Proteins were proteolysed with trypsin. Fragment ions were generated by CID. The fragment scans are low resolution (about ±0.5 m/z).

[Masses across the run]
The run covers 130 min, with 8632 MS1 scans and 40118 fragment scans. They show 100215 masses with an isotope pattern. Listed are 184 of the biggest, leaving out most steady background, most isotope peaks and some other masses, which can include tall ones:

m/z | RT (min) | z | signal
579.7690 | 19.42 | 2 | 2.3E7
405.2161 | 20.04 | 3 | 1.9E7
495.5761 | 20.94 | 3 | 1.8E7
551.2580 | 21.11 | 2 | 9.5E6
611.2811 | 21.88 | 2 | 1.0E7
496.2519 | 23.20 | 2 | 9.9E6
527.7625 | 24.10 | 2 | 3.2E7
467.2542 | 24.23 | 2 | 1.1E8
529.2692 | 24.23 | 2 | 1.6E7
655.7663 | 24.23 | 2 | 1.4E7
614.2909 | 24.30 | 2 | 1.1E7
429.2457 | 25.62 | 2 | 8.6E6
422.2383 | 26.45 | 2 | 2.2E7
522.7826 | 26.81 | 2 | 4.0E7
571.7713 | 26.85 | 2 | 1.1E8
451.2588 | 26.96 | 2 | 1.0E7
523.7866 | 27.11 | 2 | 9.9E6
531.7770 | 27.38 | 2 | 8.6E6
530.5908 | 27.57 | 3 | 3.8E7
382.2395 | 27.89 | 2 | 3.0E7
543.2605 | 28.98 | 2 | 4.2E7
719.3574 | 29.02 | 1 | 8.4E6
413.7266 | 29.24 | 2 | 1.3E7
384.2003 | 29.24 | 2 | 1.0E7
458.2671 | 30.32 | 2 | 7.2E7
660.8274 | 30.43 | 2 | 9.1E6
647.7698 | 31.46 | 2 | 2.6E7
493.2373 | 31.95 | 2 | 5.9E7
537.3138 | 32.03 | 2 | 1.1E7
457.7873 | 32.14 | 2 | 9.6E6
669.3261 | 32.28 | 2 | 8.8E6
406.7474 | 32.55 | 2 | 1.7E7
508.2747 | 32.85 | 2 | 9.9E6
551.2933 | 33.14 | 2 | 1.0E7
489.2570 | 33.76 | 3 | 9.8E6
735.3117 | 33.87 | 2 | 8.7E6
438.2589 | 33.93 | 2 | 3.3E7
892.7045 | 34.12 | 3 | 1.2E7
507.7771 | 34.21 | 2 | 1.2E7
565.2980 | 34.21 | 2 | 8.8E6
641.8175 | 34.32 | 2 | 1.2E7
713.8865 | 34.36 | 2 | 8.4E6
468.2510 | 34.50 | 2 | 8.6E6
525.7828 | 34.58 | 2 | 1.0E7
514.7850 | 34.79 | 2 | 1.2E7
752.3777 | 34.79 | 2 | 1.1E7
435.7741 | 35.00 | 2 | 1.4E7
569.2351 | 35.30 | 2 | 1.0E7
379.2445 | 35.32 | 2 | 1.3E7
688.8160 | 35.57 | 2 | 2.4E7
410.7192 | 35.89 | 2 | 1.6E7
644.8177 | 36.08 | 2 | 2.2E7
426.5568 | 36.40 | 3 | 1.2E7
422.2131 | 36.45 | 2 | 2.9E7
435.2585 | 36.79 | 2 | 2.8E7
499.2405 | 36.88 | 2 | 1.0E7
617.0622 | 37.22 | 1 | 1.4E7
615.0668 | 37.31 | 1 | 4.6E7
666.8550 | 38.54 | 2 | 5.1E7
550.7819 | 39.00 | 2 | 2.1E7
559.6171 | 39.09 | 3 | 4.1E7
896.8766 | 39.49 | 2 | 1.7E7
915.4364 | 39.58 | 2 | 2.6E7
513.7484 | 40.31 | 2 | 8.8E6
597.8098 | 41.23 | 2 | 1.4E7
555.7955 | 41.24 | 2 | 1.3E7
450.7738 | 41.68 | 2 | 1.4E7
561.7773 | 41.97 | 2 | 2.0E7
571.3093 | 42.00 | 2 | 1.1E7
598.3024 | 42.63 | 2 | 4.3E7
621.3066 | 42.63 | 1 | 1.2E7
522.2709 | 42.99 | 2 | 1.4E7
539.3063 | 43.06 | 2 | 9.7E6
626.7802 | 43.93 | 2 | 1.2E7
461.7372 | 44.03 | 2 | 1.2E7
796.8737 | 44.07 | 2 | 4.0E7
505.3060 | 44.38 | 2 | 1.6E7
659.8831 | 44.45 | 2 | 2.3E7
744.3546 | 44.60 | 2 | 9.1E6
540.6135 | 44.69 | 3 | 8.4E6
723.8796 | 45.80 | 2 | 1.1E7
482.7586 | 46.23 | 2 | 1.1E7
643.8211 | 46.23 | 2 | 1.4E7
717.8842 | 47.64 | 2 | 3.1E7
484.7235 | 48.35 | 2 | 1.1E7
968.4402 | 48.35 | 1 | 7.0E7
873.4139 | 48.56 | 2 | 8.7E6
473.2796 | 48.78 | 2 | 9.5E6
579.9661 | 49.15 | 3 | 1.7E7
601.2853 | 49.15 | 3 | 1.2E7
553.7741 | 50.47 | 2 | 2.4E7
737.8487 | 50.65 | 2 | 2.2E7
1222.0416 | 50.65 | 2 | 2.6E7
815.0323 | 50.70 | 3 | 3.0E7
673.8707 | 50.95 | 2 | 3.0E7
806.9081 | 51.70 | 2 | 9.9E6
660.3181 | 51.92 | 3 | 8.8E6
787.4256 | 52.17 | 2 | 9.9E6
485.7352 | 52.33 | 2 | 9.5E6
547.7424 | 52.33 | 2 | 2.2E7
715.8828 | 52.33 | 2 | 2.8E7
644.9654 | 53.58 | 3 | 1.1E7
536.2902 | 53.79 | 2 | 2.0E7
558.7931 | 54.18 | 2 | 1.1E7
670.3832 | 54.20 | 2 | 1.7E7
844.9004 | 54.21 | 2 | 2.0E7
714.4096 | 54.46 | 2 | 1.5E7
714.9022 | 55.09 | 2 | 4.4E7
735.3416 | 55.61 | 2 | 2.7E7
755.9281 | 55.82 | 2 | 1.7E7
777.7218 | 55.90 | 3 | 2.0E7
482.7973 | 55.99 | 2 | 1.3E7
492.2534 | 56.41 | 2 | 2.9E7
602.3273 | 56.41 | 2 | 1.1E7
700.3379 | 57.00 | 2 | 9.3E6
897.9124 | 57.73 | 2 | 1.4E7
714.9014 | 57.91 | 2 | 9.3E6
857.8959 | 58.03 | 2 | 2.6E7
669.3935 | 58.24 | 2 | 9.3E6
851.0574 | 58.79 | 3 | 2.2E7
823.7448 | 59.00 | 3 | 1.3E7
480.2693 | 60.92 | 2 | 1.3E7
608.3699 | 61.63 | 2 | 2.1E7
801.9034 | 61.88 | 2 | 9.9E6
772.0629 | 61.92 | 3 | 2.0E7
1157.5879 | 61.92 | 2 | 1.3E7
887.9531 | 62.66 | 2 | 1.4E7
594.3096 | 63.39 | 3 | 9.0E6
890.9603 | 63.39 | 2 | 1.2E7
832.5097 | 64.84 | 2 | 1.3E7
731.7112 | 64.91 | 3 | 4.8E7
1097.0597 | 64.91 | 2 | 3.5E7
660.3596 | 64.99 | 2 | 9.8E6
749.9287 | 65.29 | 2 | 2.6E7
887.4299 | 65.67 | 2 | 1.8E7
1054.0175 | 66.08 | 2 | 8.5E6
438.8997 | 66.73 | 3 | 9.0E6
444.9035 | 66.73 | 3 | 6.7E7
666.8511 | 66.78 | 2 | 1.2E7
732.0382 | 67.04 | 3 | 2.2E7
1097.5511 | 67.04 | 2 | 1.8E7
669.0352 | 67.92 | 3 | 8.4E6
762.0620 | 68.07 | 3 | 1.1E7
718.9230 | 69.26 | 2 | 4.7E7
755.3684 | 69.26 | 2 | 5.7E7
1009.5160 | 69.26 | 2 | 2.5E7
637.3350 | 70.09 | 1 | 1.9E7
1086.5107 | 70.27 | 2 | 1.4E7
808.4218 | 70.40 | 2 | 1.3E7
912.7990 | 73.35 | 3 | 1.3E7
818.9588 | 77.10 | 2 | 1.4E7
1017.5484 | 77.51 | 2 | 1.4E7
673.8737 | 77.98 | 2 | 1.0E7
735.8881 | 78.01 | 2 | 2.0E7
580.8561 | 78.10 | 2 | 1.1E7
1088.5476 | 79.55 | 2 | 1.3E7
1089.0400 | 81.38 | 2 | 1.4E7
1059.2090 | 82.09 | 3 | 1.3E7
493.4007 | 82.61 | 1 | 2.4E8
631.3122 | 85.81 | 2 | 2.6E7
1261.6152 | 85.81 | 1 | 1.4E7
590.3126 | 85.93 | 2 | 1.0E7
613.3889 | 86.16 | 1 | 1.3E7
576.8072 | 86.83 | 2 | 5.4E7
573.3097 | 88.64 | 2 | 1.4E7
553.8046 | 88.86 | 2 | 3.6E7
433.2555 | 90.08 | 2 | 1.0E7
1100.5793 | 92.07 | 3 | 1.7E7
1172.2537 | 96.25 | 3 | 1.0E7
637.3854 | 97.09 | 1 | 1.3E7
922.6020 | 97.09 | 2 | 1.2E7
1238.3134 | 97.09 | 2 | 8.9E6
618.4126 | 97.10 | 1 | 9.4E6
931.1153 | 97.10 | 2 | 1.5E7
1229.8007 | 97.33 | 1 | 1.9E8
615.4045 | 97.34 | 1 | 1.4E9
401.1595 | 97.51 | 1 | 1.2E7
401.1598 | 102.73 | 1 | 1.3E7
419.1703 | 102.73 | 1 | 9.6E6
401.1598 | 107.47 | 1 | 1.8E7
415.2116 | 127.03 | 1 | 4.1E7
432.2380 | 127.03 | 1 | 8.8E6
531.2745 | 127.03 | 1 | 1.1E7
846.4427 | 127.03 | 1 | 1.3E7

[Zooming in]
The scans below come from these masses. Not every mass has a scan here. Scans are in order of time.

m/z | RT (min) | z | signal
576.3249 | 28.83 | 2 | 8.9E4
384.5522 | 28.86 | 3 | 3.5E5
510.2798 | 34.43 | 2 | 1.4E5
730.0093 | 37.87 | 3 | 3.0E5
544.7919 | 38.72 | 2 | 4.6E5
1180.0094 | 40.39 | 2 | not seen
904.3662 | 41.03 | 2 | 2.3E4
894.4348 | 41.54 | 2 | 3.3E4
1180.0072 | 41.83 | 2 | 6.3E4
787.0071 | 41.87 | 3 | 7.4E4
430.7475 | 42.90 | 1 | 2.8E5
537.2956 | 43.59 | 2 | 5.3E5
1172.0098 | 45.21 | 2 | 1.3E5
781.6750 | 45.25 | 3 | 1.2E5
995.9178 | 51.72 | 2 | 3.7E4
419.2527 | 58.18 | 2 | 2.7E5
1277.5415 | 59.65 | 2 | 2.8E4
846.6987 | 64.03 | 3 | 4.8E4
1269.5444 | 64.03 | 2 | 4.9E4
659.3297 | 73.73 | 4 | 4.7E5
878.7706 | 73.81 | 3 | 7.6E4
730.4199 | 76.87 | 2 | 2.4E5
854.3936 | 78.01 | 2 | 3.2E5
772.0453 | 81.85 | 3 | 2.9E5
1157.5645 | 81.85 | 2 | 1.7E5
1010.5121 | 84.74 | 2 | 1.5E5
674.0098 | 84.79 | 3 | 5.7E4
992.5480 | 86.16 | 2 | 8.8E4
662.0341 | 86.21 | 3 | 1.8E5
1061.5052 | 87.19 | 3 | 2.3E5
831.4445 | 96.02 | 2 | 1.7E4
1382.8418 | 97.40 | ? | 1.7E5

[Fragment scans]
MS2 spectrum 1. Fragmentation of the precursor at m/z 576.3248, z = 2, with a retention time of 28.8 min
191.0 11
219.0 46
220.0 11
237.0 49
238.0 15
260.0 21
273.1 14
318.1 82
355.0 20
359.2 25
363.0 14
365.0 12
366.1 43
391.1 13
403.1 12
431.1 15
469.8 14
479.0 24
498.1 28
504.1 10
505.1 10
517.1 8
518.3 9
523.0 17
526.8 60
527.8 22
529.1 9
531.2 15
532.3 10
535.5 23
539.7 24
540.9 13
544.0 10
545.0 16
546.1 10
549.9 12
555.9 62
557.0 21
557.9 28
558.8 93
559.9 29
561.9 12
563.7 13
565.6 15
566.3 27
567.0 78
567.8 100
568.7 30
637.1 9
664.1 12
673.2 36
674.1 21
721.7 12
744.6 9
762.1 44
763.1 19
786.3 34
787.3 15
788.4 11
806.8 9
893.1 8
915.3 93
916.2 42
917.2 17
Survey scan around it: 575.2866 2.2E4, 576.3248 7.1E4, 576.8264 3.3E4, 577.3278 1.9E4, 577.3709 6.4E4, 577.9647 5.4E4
Matched peaks: 915.3 is y9; 567.0 is parent-H2O 2+; 526.8 is y10 2+; 237.0 is b2; 219.0 is b2-H2O; 366.1 is b3; 916.2 is y9 13C; 673.2 is y7; 786.3 is y8; 359.2 is y3; 479.0 is b4; 260.0 is y2; 787.3 is y8 13C
Possible sequences:
1. VHELGGAEVLK [0.99]

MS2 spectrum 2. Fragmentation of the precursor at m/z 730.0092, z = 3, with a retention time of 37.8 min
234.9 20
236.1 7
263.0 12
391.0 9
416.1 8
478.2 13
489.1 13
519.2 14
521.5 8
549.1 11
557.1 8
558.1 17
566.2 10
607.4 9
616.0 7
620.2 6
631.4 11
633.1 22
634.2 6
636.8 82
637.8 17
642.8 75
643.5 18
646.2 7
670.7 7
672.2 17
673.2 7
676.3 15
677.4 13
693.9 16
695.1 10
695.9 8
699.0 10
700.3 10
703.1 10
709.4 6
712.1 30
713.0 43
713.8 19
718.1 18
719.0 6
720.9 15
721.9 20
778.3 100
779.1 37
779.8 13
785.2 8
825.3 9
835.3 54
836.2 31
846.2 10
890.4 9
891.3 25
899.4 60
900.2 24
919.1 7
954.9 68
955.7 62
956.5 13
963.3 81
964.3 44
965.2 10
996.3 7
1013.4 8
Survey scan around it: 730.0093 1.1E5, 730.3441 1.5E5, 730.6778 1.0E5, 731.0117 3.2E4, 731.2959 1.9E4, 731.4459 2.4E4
Matched peaks: 778.3 is y14 2+; 963.3 is y17 2+; 642.8 is y17 3+; 899.4 is y16 2+; 835.3 is y15 2+; 633.1 is b5; 672.2 is y12 2+; 558.1 is y10 2+; 720.9 is b13-H2O 2+ or y13-H2O 2+; 519.2 is b4; 478.2 is y9 2+; 263.0 is b2; 416.1 is y4; 634.2 is b5 13C
Possible sequences:
1. YVQQNPDEVC(+57.02)PAGWKPGDK [0.99]

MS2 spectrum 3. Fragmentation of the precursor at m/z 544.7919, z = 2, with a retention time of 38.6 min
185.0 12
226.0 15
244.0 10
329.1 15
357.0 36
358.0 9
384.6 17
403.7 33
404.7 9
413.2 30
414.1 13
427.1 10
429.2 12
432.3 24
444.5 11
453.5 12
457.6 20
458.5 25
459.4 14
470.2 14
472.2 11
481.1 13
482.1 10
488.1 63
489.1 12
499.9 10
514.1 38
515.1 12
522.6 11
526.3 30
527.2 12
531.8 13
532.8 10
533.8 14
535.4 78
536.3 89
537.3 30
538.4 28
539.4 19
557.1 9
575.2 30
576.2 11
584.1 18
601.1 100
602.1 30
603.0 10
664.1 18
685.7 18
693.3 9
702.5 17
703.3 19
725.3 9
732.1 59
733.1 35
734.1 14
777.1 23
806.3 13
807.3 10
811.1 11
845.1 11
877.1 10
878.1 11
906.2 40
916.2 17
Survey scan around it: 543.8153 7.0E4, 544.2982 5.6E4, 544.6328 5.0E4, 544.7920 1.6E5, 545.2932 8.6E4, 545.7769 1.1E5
Matched peaks: 601.1 is y5; 535.4 is parent-H2O 2+; 488.1 is b5; 732.1 is y6; 514.1 is y4; 357.0 is b4; 733.1 is y6 13C; 602.1 is y5 13C; 575.2 is b6; 584.1 is y5-NH3; 916.2 is y8; 226.0 is b3-H2O; 329.1 is a4; 470.2 is b5-H2O; 489.1 is b5 13C; 515.1 is y4 13C; 576.2 is b6 13C; 244.0 is b3; 358.0 is b4 13C; 557.1 is b6-H2O
Possible sequences:
1. ATALMSPEIR [0.98]

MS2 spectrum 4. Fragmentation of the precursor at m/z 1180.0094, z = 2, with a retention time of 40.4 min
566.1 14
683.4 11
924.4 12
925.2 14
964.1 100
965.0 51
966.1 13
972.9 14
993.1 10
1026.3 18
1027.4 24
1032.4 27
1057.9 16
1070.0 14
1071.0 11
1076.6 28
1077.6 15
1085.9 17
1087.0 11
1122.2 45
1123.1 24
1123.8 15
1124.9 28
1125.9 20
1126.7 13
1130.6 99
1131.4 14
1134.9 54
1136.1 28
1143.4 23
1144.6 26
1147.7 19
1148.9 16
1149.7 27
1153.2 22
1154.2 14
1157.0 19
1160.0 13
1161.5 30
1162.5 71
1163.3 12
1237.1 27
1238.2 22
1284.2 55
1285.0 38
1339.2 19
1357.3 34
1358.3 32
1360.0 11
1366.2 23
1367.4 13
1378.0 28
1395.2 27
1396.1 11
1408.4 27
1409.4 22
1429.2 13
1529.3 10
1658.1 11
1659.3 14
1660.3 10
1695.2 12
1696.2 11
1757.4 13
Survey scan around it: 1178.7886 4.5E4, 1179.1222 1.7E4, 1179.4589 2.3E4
Matched peaks: 964.1 is y9; 965.0 is y9 13C; 1122.2 is y11 or b10; 1237.1 is b11 or y12; 1395.2 is b13; 1366.2 is y13; 1057.9 is y20 2+; 1367.4 is y13 13C; 1757.4 is y16; 1396.1 is b13 13C; 683.4 is y13 2+; 993.1 is b9; 1529.3 is y14
Possible sequences:
1. MLNDGAVEYEDGTPATESQM(+15.99)GK [0.90]

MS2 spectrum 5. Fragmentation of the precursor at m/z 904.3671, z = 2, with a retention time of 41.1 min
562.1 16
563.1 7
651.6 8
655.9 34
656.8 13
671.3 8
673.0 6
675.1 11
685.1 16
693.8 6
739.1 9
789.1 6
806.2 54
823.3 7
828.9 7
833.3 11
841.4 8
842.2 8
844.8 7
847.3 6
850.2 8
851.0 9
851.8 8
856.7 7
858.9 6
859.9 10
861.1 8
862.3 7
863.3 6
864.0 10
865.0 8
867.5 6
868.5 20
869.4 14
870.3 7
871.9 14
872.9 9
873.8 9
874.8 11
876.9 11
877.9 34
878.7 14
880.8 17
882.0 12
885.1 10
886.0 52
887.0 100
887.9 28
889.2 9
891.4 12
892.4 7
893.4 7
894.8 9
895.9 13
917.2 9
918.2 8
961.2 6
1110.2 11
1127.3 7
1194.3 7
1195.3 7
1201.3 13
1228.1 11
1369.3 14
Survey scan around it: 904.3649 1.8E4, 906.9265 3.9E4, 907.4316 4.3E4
Matched peaks: 562.1 is y5; 563.1 is y5 13C
Possible sequences:
1. EGDDEDNDENLGWATK [0.90]

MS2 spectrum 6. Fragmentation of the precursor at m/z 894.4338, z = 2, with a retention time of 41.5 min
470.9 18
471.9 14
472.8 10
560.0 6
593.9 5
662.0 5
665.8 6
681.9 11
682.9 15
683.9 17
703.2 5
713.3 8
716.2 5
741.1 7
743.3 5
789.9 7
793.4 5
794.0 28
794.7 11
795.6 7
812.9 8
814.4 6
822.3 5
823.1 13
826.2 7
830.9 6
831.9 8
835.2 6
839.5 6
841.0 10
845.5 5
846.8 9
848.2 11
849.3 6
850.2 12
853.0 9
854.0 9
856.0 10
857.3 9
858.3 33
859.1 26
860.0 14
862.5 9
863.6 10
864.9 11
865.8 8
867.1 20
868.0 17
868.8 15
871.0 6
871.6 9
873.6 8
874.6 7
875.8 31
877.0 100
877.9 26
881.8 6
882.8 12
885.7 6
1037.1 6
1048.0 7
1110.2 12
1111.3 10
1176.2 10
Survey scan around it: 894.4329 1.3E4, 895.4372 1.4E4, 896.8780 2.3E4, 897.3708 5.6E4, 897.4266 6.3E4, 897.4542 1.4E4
Matched peaks: 794.0 is y15 2+; 848.2 is y8; 849.3 is y8 13C; 793.4 is b8-H2O
Possible sequences:
1. NSPITVQAEGC(+57.02)AANDIK [0.50]

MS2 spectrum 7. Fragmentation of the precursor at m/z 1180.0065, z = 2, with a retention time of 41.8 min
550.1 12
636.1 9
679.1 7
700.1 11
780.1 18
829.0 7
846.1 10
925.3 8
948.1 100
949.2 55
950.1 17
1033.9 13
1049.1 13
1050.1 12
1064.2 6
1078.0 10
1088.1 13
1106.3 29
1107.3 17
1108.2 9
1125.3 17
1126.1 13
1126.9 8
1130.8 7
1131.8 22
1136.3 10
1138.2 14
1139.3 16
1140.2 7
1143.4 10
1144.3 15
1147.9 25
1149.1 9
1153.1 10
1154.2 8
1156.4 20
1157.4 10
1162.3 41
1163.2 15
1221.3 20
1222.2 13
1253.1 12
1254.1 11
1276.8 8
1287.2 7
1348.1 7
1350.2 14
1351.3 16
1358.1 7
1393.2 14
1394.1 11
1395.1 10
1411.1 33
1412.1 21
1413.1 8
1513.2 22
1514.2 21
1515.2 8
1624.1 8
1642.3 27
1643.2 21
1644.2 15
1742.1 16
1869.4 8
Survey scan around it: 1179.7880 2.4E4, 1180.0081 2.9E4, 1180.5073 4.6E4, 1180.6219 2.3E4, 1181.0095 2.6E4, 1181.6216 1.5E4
Matched peaks: 948.1 is y9; 949.2 is y9 13C; 1411.1 is b13; 1106.3 is y11; 1642.3 is y15; 1513.2 is y14; 1643.2 is y15 13C; 1412.1 is b13 13C; 1514.2 is y14 13C; 1221.3 is y12; 780.1 is y7; 1107.3 is y11 13C; 1393.2 is b13-H2O; 1138.2 is b10; 1350.2 is y13; 1222.2 is y12 13C; 1049.1 is y10; 550.1 is y5; 1253.1 is b11; 1254.1 is b11 13C; 1394.1 is b13-H2O 13C; 700.1 is b7-NH3; 846.1 is b8; 1869.4 is y18; 679.1 is y6; 829.0 is b8-NH3
Possible sequences:
1. M(+15.99)LNDGAVEYEDGTPATESQMGK [0.99]

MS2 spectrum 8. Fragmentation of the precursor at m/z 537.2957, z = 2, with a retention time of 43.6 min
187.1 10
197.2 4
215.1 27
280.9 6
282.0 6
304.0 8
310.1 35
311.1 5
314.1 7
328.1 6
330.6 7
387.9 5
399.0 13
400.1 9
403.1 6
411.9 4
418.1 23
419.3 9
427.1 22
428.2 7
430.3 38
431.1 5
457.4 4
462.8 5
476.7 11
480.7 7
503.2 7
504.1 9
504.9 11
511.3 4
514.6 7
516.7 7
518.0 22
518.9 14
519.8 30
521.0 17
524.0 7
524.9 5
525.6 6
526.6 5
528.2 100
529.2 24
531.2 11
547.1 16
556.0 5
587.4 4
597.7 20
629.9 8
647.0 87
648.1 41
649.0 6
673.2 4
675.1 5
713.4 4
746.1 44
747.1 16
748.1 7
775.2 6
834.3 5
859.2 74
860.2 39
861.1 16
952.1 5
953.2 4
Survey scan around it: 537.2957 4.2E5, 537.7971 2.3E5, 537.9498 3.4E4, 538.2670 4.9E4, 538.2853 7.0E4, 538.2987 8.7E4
Matched peaks: 528.2 is parent-H2O 2+; 647.0 is y5; 859.2 is y7; 746.1 is y6; 648.1 is y5 13C; 860.2 is y7 13C; 430.3 is y7 2+; 310.1 is b3-H2O; 215.1 is b2; 518.0 is y4; 427.1 is b4; 747.1 is y6 13C; 187.1 is a2; 304.0 is y2; 428.2 is b4 13C; 480.7 is y8 2+; 328.1 is b3; 403.1 is y3; 556.0 is b5
Possible sequences:
1. LTLVEDVER [0.99]

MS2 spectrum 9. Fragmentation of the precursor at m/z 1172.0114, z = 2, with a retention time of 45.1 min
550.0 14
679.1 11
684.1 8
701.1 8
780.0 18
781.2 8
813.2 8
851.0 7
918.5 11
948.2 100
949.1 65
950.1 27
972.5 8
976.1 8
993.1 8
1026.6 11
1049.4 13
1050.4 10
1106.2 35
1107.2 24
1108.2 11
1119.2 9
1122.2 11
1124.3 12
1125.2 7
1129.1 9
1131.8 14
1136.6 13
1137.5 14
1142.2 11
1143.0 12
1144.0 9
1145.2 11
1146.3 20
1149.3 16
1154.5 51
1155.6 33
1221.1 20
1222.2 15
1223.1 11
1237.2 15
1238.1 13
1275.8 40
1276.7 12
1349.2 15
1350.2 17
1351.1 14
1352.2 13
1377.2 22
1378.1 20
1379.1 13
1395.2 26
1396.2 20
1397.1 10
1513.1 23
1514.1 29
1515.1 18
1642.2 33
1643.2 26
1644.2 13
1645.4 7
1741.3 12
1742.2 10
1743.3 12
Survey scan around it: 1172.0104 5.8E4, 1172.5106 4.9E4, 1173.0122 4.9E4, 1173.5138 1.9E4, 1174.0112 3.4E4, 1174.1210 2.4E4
Compared with scan 7, the neutral mass is about 15.99 Da lighter. The peaks in common include that scan's y6, y7, y9, y10, y11, y12, y13 and y15. Moved by the same mass: scan 7's b10 to 1122.2, b11 to 1237.2, b13 to 1395.2.
Matched peaks: 948.2 is y9; 949.1 is y9 13C; 1106.2 is y11; 1642.2 is y15; 1643.2 is y15 13C; 1395.2 is b13; 1107.2 is y11 13C; 1377.2 is b13-H2O; 1396.2 is b13 13C; 1378.1 is b13-H2O 13C; 1221.1 is y12; 780.0 is y7; 1350.2 is y13; 1237.2 is b11; 1222.2 is y12 13C; 550.0 is y5; 1351.1 is y13 13C; 1238.1 is b11 13C; 1049.4 is y10; 1741.3 is y16; 679.1 is y6; 1122.2 is b10; 1050.4 is y10 13C; 1742.2 is y16 13C; 701.1 is b7; 993.1 is b9; 976.1 is b9-NH3; 684.1 is b7-NH3; 781.2 is y7 13C; 813.2 is b8-NH3; 851.0 is y8
Possible sequences:
1. MLNDGAVEYEDGTPATESQMGK [0.95]

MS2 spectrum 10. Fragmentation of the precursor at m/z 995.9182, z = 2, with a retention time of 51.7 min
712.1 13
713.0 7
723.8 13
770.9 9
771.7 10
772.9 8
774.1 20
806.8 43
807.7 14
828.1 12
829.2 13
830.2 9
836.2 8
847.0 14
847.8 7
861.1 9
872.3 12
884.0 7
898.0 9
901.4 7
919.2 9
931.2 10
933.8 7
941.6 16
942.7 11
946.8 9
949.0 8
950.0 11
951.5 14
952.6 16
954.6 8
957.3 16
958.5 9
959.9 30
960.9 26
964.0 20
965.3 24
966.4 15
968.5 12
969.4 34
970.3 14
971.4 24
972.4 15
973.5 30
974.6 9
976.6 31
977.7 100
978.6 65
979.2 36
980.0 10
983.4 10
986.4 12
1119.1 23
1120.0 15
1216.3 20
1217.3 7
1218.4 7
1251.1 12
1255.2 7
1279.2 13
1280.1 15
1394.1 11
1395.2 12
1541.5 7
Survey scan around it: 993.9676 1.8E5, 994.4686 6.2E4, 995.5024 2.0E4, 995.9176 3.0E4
Matched peaks: 969.4 is b8; 970.3 is b8 13C; 951.5 is b8-H2O or y15-H2O 2+; 872.3 is b7
Possible sequences:
1. APELWDC(+57.02)PSQC(+57.02)DIDER [0.90]

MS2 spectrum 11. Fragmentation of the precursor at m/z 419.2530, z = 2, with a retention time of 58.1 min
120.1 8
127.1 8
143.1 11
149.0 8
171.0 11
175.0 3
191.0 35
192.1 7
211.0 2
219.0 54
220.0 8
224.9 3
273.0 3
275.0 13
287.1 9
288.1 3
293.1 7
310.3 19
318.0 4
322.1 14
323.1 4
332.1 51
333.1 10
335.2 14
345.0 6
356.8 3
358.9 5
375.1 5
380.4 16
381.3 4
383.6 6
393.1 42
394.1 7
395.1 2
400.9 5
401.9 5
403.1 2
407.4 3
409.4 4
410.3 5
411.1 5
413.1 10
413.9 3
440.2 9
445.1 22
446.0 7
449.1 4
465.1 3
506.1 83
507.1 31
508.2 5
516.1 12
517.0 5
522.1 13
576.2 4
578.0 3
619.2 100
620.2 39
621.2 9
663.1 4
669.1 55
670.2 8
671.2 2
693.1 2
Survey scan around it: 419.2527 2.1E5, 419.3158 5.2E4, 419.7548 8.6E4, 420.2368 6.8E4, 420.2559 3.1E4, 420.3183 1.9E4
Matched peaks: 619.2 is y5; 506.1 is y4; 219.0 is b2; 332.1 is b3; 393.1 is y3; 620.2 is y5 13C; 191.0 is a2; 507.1 is y4 13C; 445.1 is b4; 310.3 is y5 2+; 322.1 is y2; 516.1 is b5; 394.1 is y3 13C; 446.0 is b4 13C; 517.0 is b5 13C; 375.1 is y3-H2O; 175.0 is y1
Possible sequences:
1. AFIIAFR [0.98]

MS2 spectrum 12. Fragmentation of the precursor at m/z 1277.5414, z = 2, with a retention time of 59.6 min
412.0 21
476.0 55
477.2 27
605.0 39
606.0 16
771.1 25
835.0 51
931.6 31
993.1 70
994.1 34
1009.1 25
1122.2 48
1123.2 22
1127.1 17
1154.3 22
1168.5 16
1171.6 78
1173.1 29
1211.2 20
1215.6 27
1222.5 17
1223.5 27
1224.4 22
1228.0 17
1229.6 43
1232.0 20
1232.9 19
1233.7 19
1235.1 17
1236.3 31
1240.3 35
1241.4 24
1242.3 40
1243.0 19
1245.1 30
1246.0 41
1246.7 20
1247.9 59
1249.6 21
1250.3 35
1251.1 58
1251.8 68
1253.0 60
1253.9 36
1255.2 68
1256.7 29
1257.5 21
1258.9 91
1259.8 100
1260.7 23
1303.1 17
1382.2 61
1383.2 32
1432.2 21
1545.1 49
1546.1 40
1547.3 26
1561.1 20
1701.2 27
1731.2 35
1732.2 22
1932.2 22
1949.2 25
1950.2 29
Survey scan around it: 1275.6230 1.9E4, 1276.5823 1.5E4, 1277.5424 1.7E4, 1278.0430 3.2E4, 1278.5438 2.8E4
Matched peaks: 1171.6 is y20 2+; 993.1 is y9; 1382.2 is y12; 1251.1 is y11; 476.0 is y4; 835.0 is y7; 1545.1 is y13; 1122.2 is y10; 1546.1 is y13 13C; 605.0 is y5; 994.1 is y9 13C; 1383.2 is y12 13C; 1009.1 is b9; 1154.3 is b10-H2O; 1123.2 is y10 13C; 1432.2 is b12; 1228.0 is y21 2+; 1303.1 is b11; 606.0 is y5 13C
Possible sequences:
1. VLGYSSSEWYMEEGTTEEPM(+15.99)GR [0.90]

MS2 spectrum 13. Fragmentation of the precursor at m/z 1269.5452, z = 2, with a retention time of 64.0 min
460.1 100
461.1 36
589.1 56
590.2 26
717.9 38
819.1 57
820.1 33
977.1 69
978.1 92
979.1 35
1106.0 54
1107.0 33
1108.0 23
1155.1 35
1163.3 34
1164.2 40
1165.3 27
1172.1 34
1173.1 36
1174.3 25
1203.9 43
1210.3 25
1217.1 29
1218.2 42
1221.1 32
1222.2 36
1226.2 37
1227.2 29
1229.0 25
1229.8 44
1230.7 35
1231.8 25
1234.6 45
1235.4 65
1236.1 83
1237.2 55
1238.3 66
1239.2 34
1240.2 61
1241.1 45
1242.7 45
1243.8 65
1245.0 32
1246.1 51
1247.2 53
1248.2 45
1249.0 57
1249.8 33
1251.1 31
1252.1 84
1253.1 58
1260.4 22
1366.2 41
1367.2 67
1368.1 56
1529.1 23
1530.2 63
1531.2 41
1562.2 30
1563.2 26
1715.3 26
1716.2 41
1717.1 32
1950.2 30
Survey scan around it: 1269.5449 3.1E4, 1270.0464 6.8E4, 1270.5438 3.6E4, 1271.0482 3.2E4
Against scan 12, the neutral mass is about 15.99 Da lighter. Shifted by that mass: that scan's y4 to 460.1, y5 to 589.1, y7 to 819.1, y9 to 977.1, y11 to 1235.4.
Matched peaks: 460.1 is y4; 977.1 is y9; 1235.4 is y11; 819.1 is y7; 589.1 is y5; 1366.2 is y12; 717.9 is y6; 461.1 is y4 13C; 1163.3 is y20 2+; 820.1 is y7 13C; 1715.3 is y14; 590.2 is y5 13C; 1529.1 is y13; 1260.4 is parent-H2O 2+
Possible sequences:
1. VLGYSSSEWYMEEGTTEEPMGR [0.99]

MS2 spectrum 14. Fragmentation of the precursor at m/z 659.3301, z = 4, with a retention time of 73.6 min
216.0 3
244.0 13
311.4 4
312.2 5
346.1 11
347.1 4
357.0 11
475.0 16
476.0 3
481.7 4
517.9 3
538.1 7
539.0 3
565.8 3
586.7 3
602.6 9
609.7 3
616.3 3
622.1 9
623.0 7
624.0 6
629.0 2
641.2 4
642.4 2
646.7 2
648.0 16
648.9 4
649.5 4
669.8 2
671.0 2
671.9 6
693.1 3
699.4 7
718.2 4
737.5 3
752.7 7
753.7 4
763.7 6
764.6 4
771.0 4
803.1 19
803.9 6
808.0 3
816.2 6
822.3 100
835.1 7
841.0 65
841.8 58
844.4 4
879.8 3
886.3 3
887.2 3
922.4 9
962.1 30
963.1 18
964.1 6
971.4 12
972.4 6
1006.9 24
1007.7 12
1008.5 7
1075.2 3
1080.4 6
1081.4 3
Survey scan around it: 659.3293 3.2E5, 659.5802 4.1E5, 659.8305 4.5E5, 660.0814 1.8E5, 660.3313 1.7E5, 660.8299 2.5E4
Matched peaks: 822.3 is y22 3+; 841.0 is y23 3+; 1006.9 is b19 2+; 803.1 is y21 3+; 648.0 is b18 3+; 475.0 is y4; 971.4 is y8 or b18 2+; 346.1 is y3; 622.1 is y5; 752.7 is y13 2+; 1080.4 is b20 2+; 693.1 is y6; 476.0 is y4 13C; 669.8 is b13 2+
Possible sequences:
1. LGGPVDILHLDAHPDIYDAFEGNR [0.99]

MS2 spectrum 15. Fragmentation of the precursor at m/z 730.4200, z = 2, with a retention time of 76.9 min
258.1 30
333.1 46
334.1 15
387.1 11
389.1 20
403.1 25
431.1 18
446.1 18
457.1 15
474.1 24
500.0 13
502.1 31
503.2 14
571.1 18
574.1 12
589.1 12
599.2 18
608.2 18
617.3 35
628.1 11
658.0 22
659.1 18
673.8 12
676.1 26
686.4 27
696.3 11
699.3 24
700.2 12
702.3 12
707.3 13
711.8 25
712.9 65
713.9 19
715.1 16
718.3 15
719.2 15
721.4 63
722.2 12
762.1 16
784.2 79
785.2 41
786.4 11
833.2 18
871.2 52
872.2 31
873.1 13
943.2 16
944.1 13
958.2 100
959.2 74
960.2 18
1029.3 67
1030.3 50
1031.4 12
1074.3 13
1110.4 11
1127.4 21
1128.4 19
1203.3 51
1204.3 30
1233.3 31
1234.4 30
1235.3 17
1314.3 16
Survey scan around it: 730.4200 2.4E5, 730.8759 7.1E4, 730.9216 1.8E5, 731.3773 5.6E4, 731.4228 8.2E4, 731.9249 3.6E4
Matched peaks: 958.2 is y8; 784.2 is y6; 959.2 is y8 13C; 1029.3 is y9; 721.4 is parent-H2O 2+; 871.2 is y7; 1030.3 is y9 13C; 333.1 is y2; 785.2 is y6 13C; 617.3 is y11 2+; 502.1 is b5; 1233.3 is y11; 872.2 is y7 13C; 1234.4 is y11 13C; 676.1 is b7; 403.1 is a4; 474.1 is a5; 658.0 is b7-H2O; 1127.4 is b11; 571.1 is b6-H2O; 446.1 is y3; 431.1 is b4; 503.2 is b5 13C; 574.1 is y4; 673.8 is y12 2+; 589.1 is b6; 1110.4 is b11-NH3
Possible sequences:
1. LLGFASSPIQIWK [0.99]

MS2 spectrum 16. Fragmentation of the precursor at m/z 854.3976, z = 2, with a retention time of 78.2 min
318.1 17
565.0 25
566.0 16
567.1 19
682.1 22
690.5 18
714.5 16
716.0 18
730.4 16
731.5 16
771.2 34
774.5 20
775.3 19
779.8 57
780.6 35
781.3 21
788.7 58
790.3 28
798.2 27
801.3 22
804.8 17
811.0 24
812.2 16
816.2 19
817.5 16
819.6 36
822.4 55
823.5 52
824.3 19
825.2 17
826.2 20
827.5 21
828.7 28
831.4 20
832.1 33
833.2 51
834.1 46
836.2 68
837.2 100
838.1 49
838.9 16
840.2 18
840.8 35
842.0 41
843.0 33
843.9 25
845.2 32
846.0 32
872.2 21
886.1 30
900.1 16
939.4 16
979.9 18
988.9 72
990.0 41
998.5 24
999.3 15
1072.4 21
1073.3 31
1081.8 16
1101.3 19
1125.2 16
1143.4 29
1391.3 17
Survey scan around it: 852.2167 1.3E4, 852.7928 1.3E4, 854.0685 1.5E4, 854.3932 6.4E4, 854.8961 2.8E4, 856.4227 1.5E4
Matched peaks: nothing assigned
Possible sequences: no confident match

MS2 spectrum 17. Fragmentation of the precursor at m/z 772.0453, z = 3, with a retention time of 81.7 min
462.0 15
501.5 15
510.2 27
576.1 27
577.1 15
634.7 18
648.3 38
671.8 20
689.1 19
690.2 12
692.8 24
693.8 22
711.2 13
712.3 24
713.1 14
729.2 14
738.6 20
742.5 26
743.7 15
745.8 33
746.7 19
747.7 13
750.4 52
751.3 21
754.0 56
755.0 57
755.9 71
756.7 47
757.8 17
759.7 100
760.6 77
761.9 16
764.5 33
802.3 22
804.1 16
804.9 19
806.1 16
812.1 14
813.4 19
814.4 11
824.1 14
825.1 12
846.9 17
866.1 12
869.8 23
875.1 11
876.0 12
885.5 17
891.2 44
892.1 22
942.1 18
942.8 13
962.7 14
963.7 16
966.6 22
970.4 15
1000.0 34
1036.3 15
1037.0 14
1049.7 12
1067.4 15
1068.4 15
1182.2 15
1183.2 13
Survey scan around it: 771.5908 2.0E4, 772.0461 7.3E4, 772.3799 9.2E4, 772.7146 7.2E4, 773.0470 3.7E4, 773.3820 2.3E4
Matched peaks: 755.9 is b13 2+; 891.2 is y8; 648.3 is b11 2+; 745.8 is y13 2+; 712.3 is b12 2+; 892.1 is y8 13C; 802.3 is y14 2+; 813.4 is b14 2+; 1067.4 is b9; 970.4 is b17 2+; 711.2 is b6
Possible sequences:
1. ELFGTYLDQDLQSDLNSSLR [0.99]

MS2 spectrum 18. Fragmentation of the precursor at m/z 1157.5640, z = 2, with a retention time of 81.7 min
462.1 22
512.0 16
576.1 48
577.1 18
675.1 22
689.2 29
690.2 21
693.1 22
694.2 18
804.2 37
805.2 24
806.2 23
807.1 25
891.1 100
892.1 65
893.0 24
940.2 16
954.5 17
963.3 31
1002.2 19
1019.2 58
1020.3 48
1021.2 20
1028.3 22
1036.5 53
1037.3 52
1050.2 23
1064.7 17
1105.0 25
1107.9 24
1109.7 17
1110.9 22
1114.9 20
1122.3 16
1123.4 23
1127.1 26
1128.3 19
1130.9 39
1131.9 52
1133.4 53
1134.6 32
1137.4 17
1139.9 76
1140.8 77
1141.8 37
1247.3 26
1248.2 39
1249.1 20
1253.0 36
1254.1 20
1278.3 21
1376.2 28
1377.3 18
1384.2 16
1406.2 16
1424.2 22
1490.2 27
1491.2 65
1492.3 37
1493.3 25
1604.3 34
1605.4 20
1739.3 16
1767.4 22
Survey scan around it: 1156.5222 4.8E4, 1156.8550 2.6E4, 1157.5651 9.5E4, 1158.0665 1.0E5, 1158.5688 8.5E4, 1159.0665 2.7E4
Matched peaks: 891.1 is y8; 892.1 is y8 13C; 1019.2 is y9; 1036.5 is y18 2+; 576.1 is y5; 1020.3 is y9 13C; 804.2 is y7; 963.3 is y17 2+; 689.2 is y6; 1247.3 is y11; 805.2 is y7 13C; 1050.2 is b9-NH3; 693.1 is b6-H2O; 462.1 is y4; 1278.3 is b11-NH3; 1002.2 is y9-NH3; 577.1 is y5 13C
Possible sequences:
1. ELFGTYLDQDLQSDLNSSLR [0.99]

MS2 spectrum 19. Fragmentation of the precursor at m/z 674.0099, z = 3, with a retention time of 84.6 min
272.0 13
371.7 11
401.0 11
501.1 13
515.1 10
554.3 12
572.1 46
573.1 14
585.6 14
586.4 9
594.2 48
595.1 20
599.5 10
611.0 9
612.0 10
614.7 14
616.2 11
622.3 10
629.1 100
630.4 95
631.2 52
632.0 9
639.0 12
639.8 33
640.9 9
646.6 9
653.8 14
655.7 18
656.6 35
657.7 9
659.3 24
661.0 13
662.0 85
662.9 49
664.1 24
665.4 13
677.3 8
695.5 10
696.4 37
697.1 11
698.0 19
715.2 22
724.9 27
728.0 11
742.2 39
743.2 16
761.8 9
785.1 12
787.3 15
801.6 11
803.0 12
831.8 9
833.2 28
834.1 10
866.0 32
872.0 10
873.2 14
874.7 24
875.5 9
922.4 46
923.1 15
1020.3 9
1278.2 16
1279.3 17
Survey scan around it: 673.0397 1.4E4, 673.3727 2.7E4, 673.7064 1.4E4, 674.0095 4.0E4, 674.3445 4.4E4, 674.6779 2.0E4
Matched peaks: 629.1 is y6; 594.2 is y11 2+; 572.1 is y5; 742.2 is y7; 696.4 is b13 2+; 639.8 is b12 2+; 866.0 is b17-H2O 2+; 833.2 is b8; 724.9 is b14 2+; 874.7 is b17 2+; 743.2 is y7 13C; 573.1 is y5 13C; 501.1 is y10 2+ or b9-H2O 2+; 272.0 is y2; 371.7 is y7 2+; 401.0 is y3; 834.1 is b8 13C; 515.1 is y4
Possible sequences:
1. YLDSLAGLWSTALGGNEPR [0.99]

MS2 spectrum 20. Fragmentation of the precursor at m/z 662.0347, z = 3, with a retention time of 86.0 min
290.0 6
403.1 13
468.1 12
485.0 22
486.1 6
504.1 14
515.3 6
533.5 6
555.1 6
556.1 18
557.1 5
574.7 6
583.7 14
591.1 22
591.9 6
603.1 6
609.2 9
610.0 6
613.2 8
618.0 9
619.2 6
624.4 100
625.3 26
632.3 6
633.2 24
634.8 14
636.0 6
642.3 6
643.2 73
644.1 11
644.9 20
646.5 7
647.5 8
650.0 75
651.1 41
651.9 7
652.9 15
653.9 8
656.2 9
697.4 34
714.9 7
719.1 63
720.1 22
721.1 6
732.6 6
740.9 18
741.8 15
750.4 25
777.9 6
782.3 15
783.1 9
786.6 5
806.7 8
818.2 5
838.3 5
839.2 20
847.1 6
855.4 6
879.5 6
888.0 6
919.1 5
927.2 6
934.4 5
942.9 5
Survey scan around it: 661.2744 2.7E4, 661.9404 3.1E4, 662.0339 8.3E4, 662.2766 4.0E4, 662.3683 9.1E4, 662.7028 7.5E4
Matched peaks: 624.4 is b12-H2O 2+; 719.1 is y7; 697.4 is b14 2+; 750.4 is y14 2+; 633.2 is b12 2+; 485.0 is b5; 591.1 is y5; 720.1 is y7 13C; 839.2 is b8; 740.9 is b15 2+; 556.1 is b6; 782.3 is b16-H2O 2+; 504.1 is y4; 583.7 is b11 2+; 403.1 is y3; 806.7 is y15 2+; 714.9 is y13 2+; 290.0 is y2; 591.9 is y5 13C; 818.2 is y8; 557.1 is b6 13C
Possible sequences:
1. SAVNIAPWILTVGASTIDR [0.99]

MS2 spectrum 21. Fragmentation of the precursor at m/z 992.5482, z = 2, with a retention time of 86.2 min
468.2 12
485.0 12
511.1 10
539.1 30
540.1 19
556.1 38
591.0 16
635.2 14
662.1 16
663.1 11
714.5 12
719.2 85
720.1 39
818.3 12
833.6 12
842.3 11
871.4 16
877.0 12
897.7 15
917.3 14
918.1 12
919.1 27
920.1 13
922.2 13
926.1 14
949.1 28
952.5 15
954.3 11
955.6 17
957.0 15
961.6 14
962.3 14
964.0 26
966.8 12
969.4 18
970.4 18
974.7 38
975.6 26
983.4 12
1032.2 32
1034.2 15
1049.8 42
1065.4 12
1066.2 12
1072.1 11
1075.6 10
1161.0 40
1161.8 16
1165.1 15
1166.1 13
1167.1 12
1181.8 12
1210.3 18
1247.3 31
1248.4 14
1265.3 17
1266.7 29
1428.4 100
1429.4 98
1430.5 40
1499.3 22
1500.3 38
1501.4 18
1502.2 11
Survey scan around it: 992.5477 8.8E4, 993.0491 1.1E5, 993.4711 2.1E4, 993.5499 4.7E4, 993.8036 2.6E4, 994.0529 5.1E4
Same neutral mass as scan 20, at another charge and at about the same time. The peaks in common include that scan's b5, b6, y5, y7 and y8.
Matched peaks: 1428.4 is y13; 1429.4 is y13 13C; 719.2 is y7; 720.1 is y7 13C; 556.1 is b6; 1032.2 is y10; 539.1 is b6-NH3; 919.1 is y9; 1499.3 is y14; 1265.3 is b12; 662.1 is y6; 591.0 is y5; 635.2 is b7-H2O; 920.1 is y9 13C; 818.3 is y8; 1065.4 is b10; 983.4 is parent-H2O 2+; 485.0 is b5
Possible sequences:
1. SAVNIAPWILTVGASTIDR [0.99]

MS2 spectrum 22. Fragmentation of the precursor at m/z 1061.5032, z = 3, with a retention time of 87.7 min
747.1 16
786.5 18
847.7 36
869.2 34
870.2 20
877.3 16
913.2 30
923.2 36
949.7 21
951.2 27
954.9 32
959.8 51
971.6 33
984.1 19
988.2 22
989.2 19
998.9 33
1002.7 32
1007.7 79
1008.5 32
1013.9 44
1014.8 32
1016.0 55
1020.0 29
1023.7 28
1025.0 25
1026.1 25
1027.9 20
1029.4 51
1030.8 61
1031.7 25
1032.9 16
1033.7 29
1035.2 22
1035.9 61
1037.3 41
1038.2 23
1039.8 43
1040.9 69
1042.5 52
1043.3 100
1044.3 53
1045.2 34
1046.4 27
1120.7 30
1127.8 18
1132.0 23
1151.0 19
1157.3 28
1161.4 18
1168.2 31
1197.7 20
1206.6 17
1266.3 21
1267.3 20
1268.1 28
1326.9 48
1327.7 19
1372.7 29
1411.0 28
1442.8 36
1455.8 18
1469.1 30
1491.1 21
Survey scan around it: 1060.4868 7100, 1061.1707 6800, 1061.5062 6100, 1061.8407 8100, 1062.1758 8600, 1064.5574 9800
Matched peaks: 1007.7 is b18 2+; 1030.8 is y17 2+; 869.2 is y7; 1372.7 is b12; 1411.0 is b24 2+; 1157.3 is b20 2+; 870.2 is y7 13C; 1455.8 is y24 2+
Possible sequences:
1. TAVMQSFIEDHIDPSGWVLWDQYTNTK with an M+1 precursor [0.35]

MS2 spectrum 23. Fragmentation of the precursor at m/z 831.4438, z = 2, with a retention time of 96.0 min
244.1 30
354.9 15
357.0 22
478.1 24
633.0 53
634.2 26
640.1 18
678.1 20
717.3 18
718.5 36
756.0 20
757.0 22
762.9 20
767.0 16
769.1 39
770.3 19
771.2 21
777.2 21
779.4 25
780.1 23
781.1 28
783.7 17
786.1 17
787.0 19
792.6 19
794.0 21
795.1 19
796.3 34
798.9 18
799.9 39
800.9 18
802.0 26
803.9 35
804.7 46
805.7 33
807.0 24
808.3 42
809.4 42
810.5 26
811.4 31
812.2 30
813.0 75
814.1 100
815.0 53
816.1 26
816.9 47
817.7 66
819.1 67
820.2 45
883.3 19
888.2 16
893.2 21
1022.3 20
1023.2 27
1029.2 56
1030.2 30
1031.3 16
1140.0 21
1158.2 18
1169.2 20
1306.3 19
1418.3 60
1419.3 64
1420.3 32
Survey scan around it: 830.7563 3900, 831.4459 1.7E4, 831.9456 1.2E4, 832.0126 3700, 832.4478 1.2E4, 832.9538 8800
Matched peaks: 1419.3 is b12 13C; 1418.3 is b12; 1029.2 is b9; 633.0 is y5; 769.1 is b7; 244.1 is y2; 1030.2 is b9 13C; 634.2 is y5 13C; 357.0 is y3; 893.2 is y7; 1022.3 is y8; 770.3 is b7 13C; 640.1 is b6; 1158.2 is b10
Possible sequences:
1. LTPQSLELFEFLPQ [0.35]

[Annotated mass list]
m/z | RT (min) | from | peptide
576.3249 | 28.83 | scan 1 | VHELGGAEVLK
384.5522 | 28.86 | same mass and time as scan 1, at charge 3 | VHELGGAEVLK
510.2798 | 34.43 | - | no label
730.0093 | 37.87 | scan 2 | YVQQNPDEVC(+57.02)PAGWKPGDK
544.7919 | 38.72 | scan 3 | ATALMSPEIR
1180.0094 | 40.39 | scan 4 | MLNDGAVEYEDGTPATESQM(+15.99)GK
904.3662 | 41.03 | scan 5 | EGDDEDNDENLGWATK
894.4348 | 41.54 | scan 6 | NSPITVQAEGC(+57.02)AANDIK (uncertain)
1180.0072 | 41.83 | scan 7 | M(+15.99)LNDGAVEYEDGTPATESQMGK
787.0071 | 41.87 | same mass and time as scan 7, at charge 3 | M(+15.99)LNDGAVEYEDGTPATESQMGK
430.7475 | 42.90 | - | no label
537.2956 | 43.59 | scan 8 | LTLVEDVER
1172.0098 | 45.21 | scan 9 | MLNDGAVEYEDGTPATESQMGK
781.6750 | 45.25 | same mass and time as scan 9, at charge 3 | MLNDGAVEYEDGTPATESQMGK
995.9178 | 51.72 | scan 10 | APELWDC(+57.02)PSQC(+57.02)DIDER
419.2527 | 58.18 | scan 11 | AFIIAFR
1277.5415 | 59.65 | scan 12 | VLGYSSSEWYMEEGTTEEPM(+15.99)GR
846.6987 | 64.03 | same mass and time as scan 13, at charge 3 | VLGYSSSEWYMEEGTTEEPMGR
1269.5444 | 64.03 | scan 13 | VLGYSSSEWYMEEGTTEEPMGR
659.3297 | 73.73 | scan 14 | LGGPVDILHLDAHPDIYDAFEGNR
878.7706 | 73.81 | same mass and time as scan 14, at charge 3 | LGGPVDILHLDAHPDIYDAFEGNR
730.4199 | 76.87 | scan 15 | LLGFASSPIQIWK
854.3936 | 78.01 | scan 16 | no label
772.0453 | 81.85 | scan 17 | ELFGTYLDQDLQSDLNSSLR
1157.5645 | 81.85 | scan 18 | ELFGTYLDQDLQSDLNSSLR
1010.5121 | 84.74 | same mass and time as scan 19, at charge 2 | YLDSLAGLWSTALGGNEPR
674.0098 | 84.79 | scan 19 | YLDSLAGLWSTALGGNEPR
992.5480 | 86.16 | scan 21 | SAVNIAPWILTVGASTIDR
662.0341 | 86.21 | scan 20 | SAVNIAPWILTVGASTIDR
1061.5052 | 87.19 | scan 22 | TAVMQSFIEDHIDPSGWVLWDQYTNTK with an M+1 precursor (only a guess)
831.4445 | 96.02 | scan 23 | LTPQSLELFEFLPQ (only a guess)
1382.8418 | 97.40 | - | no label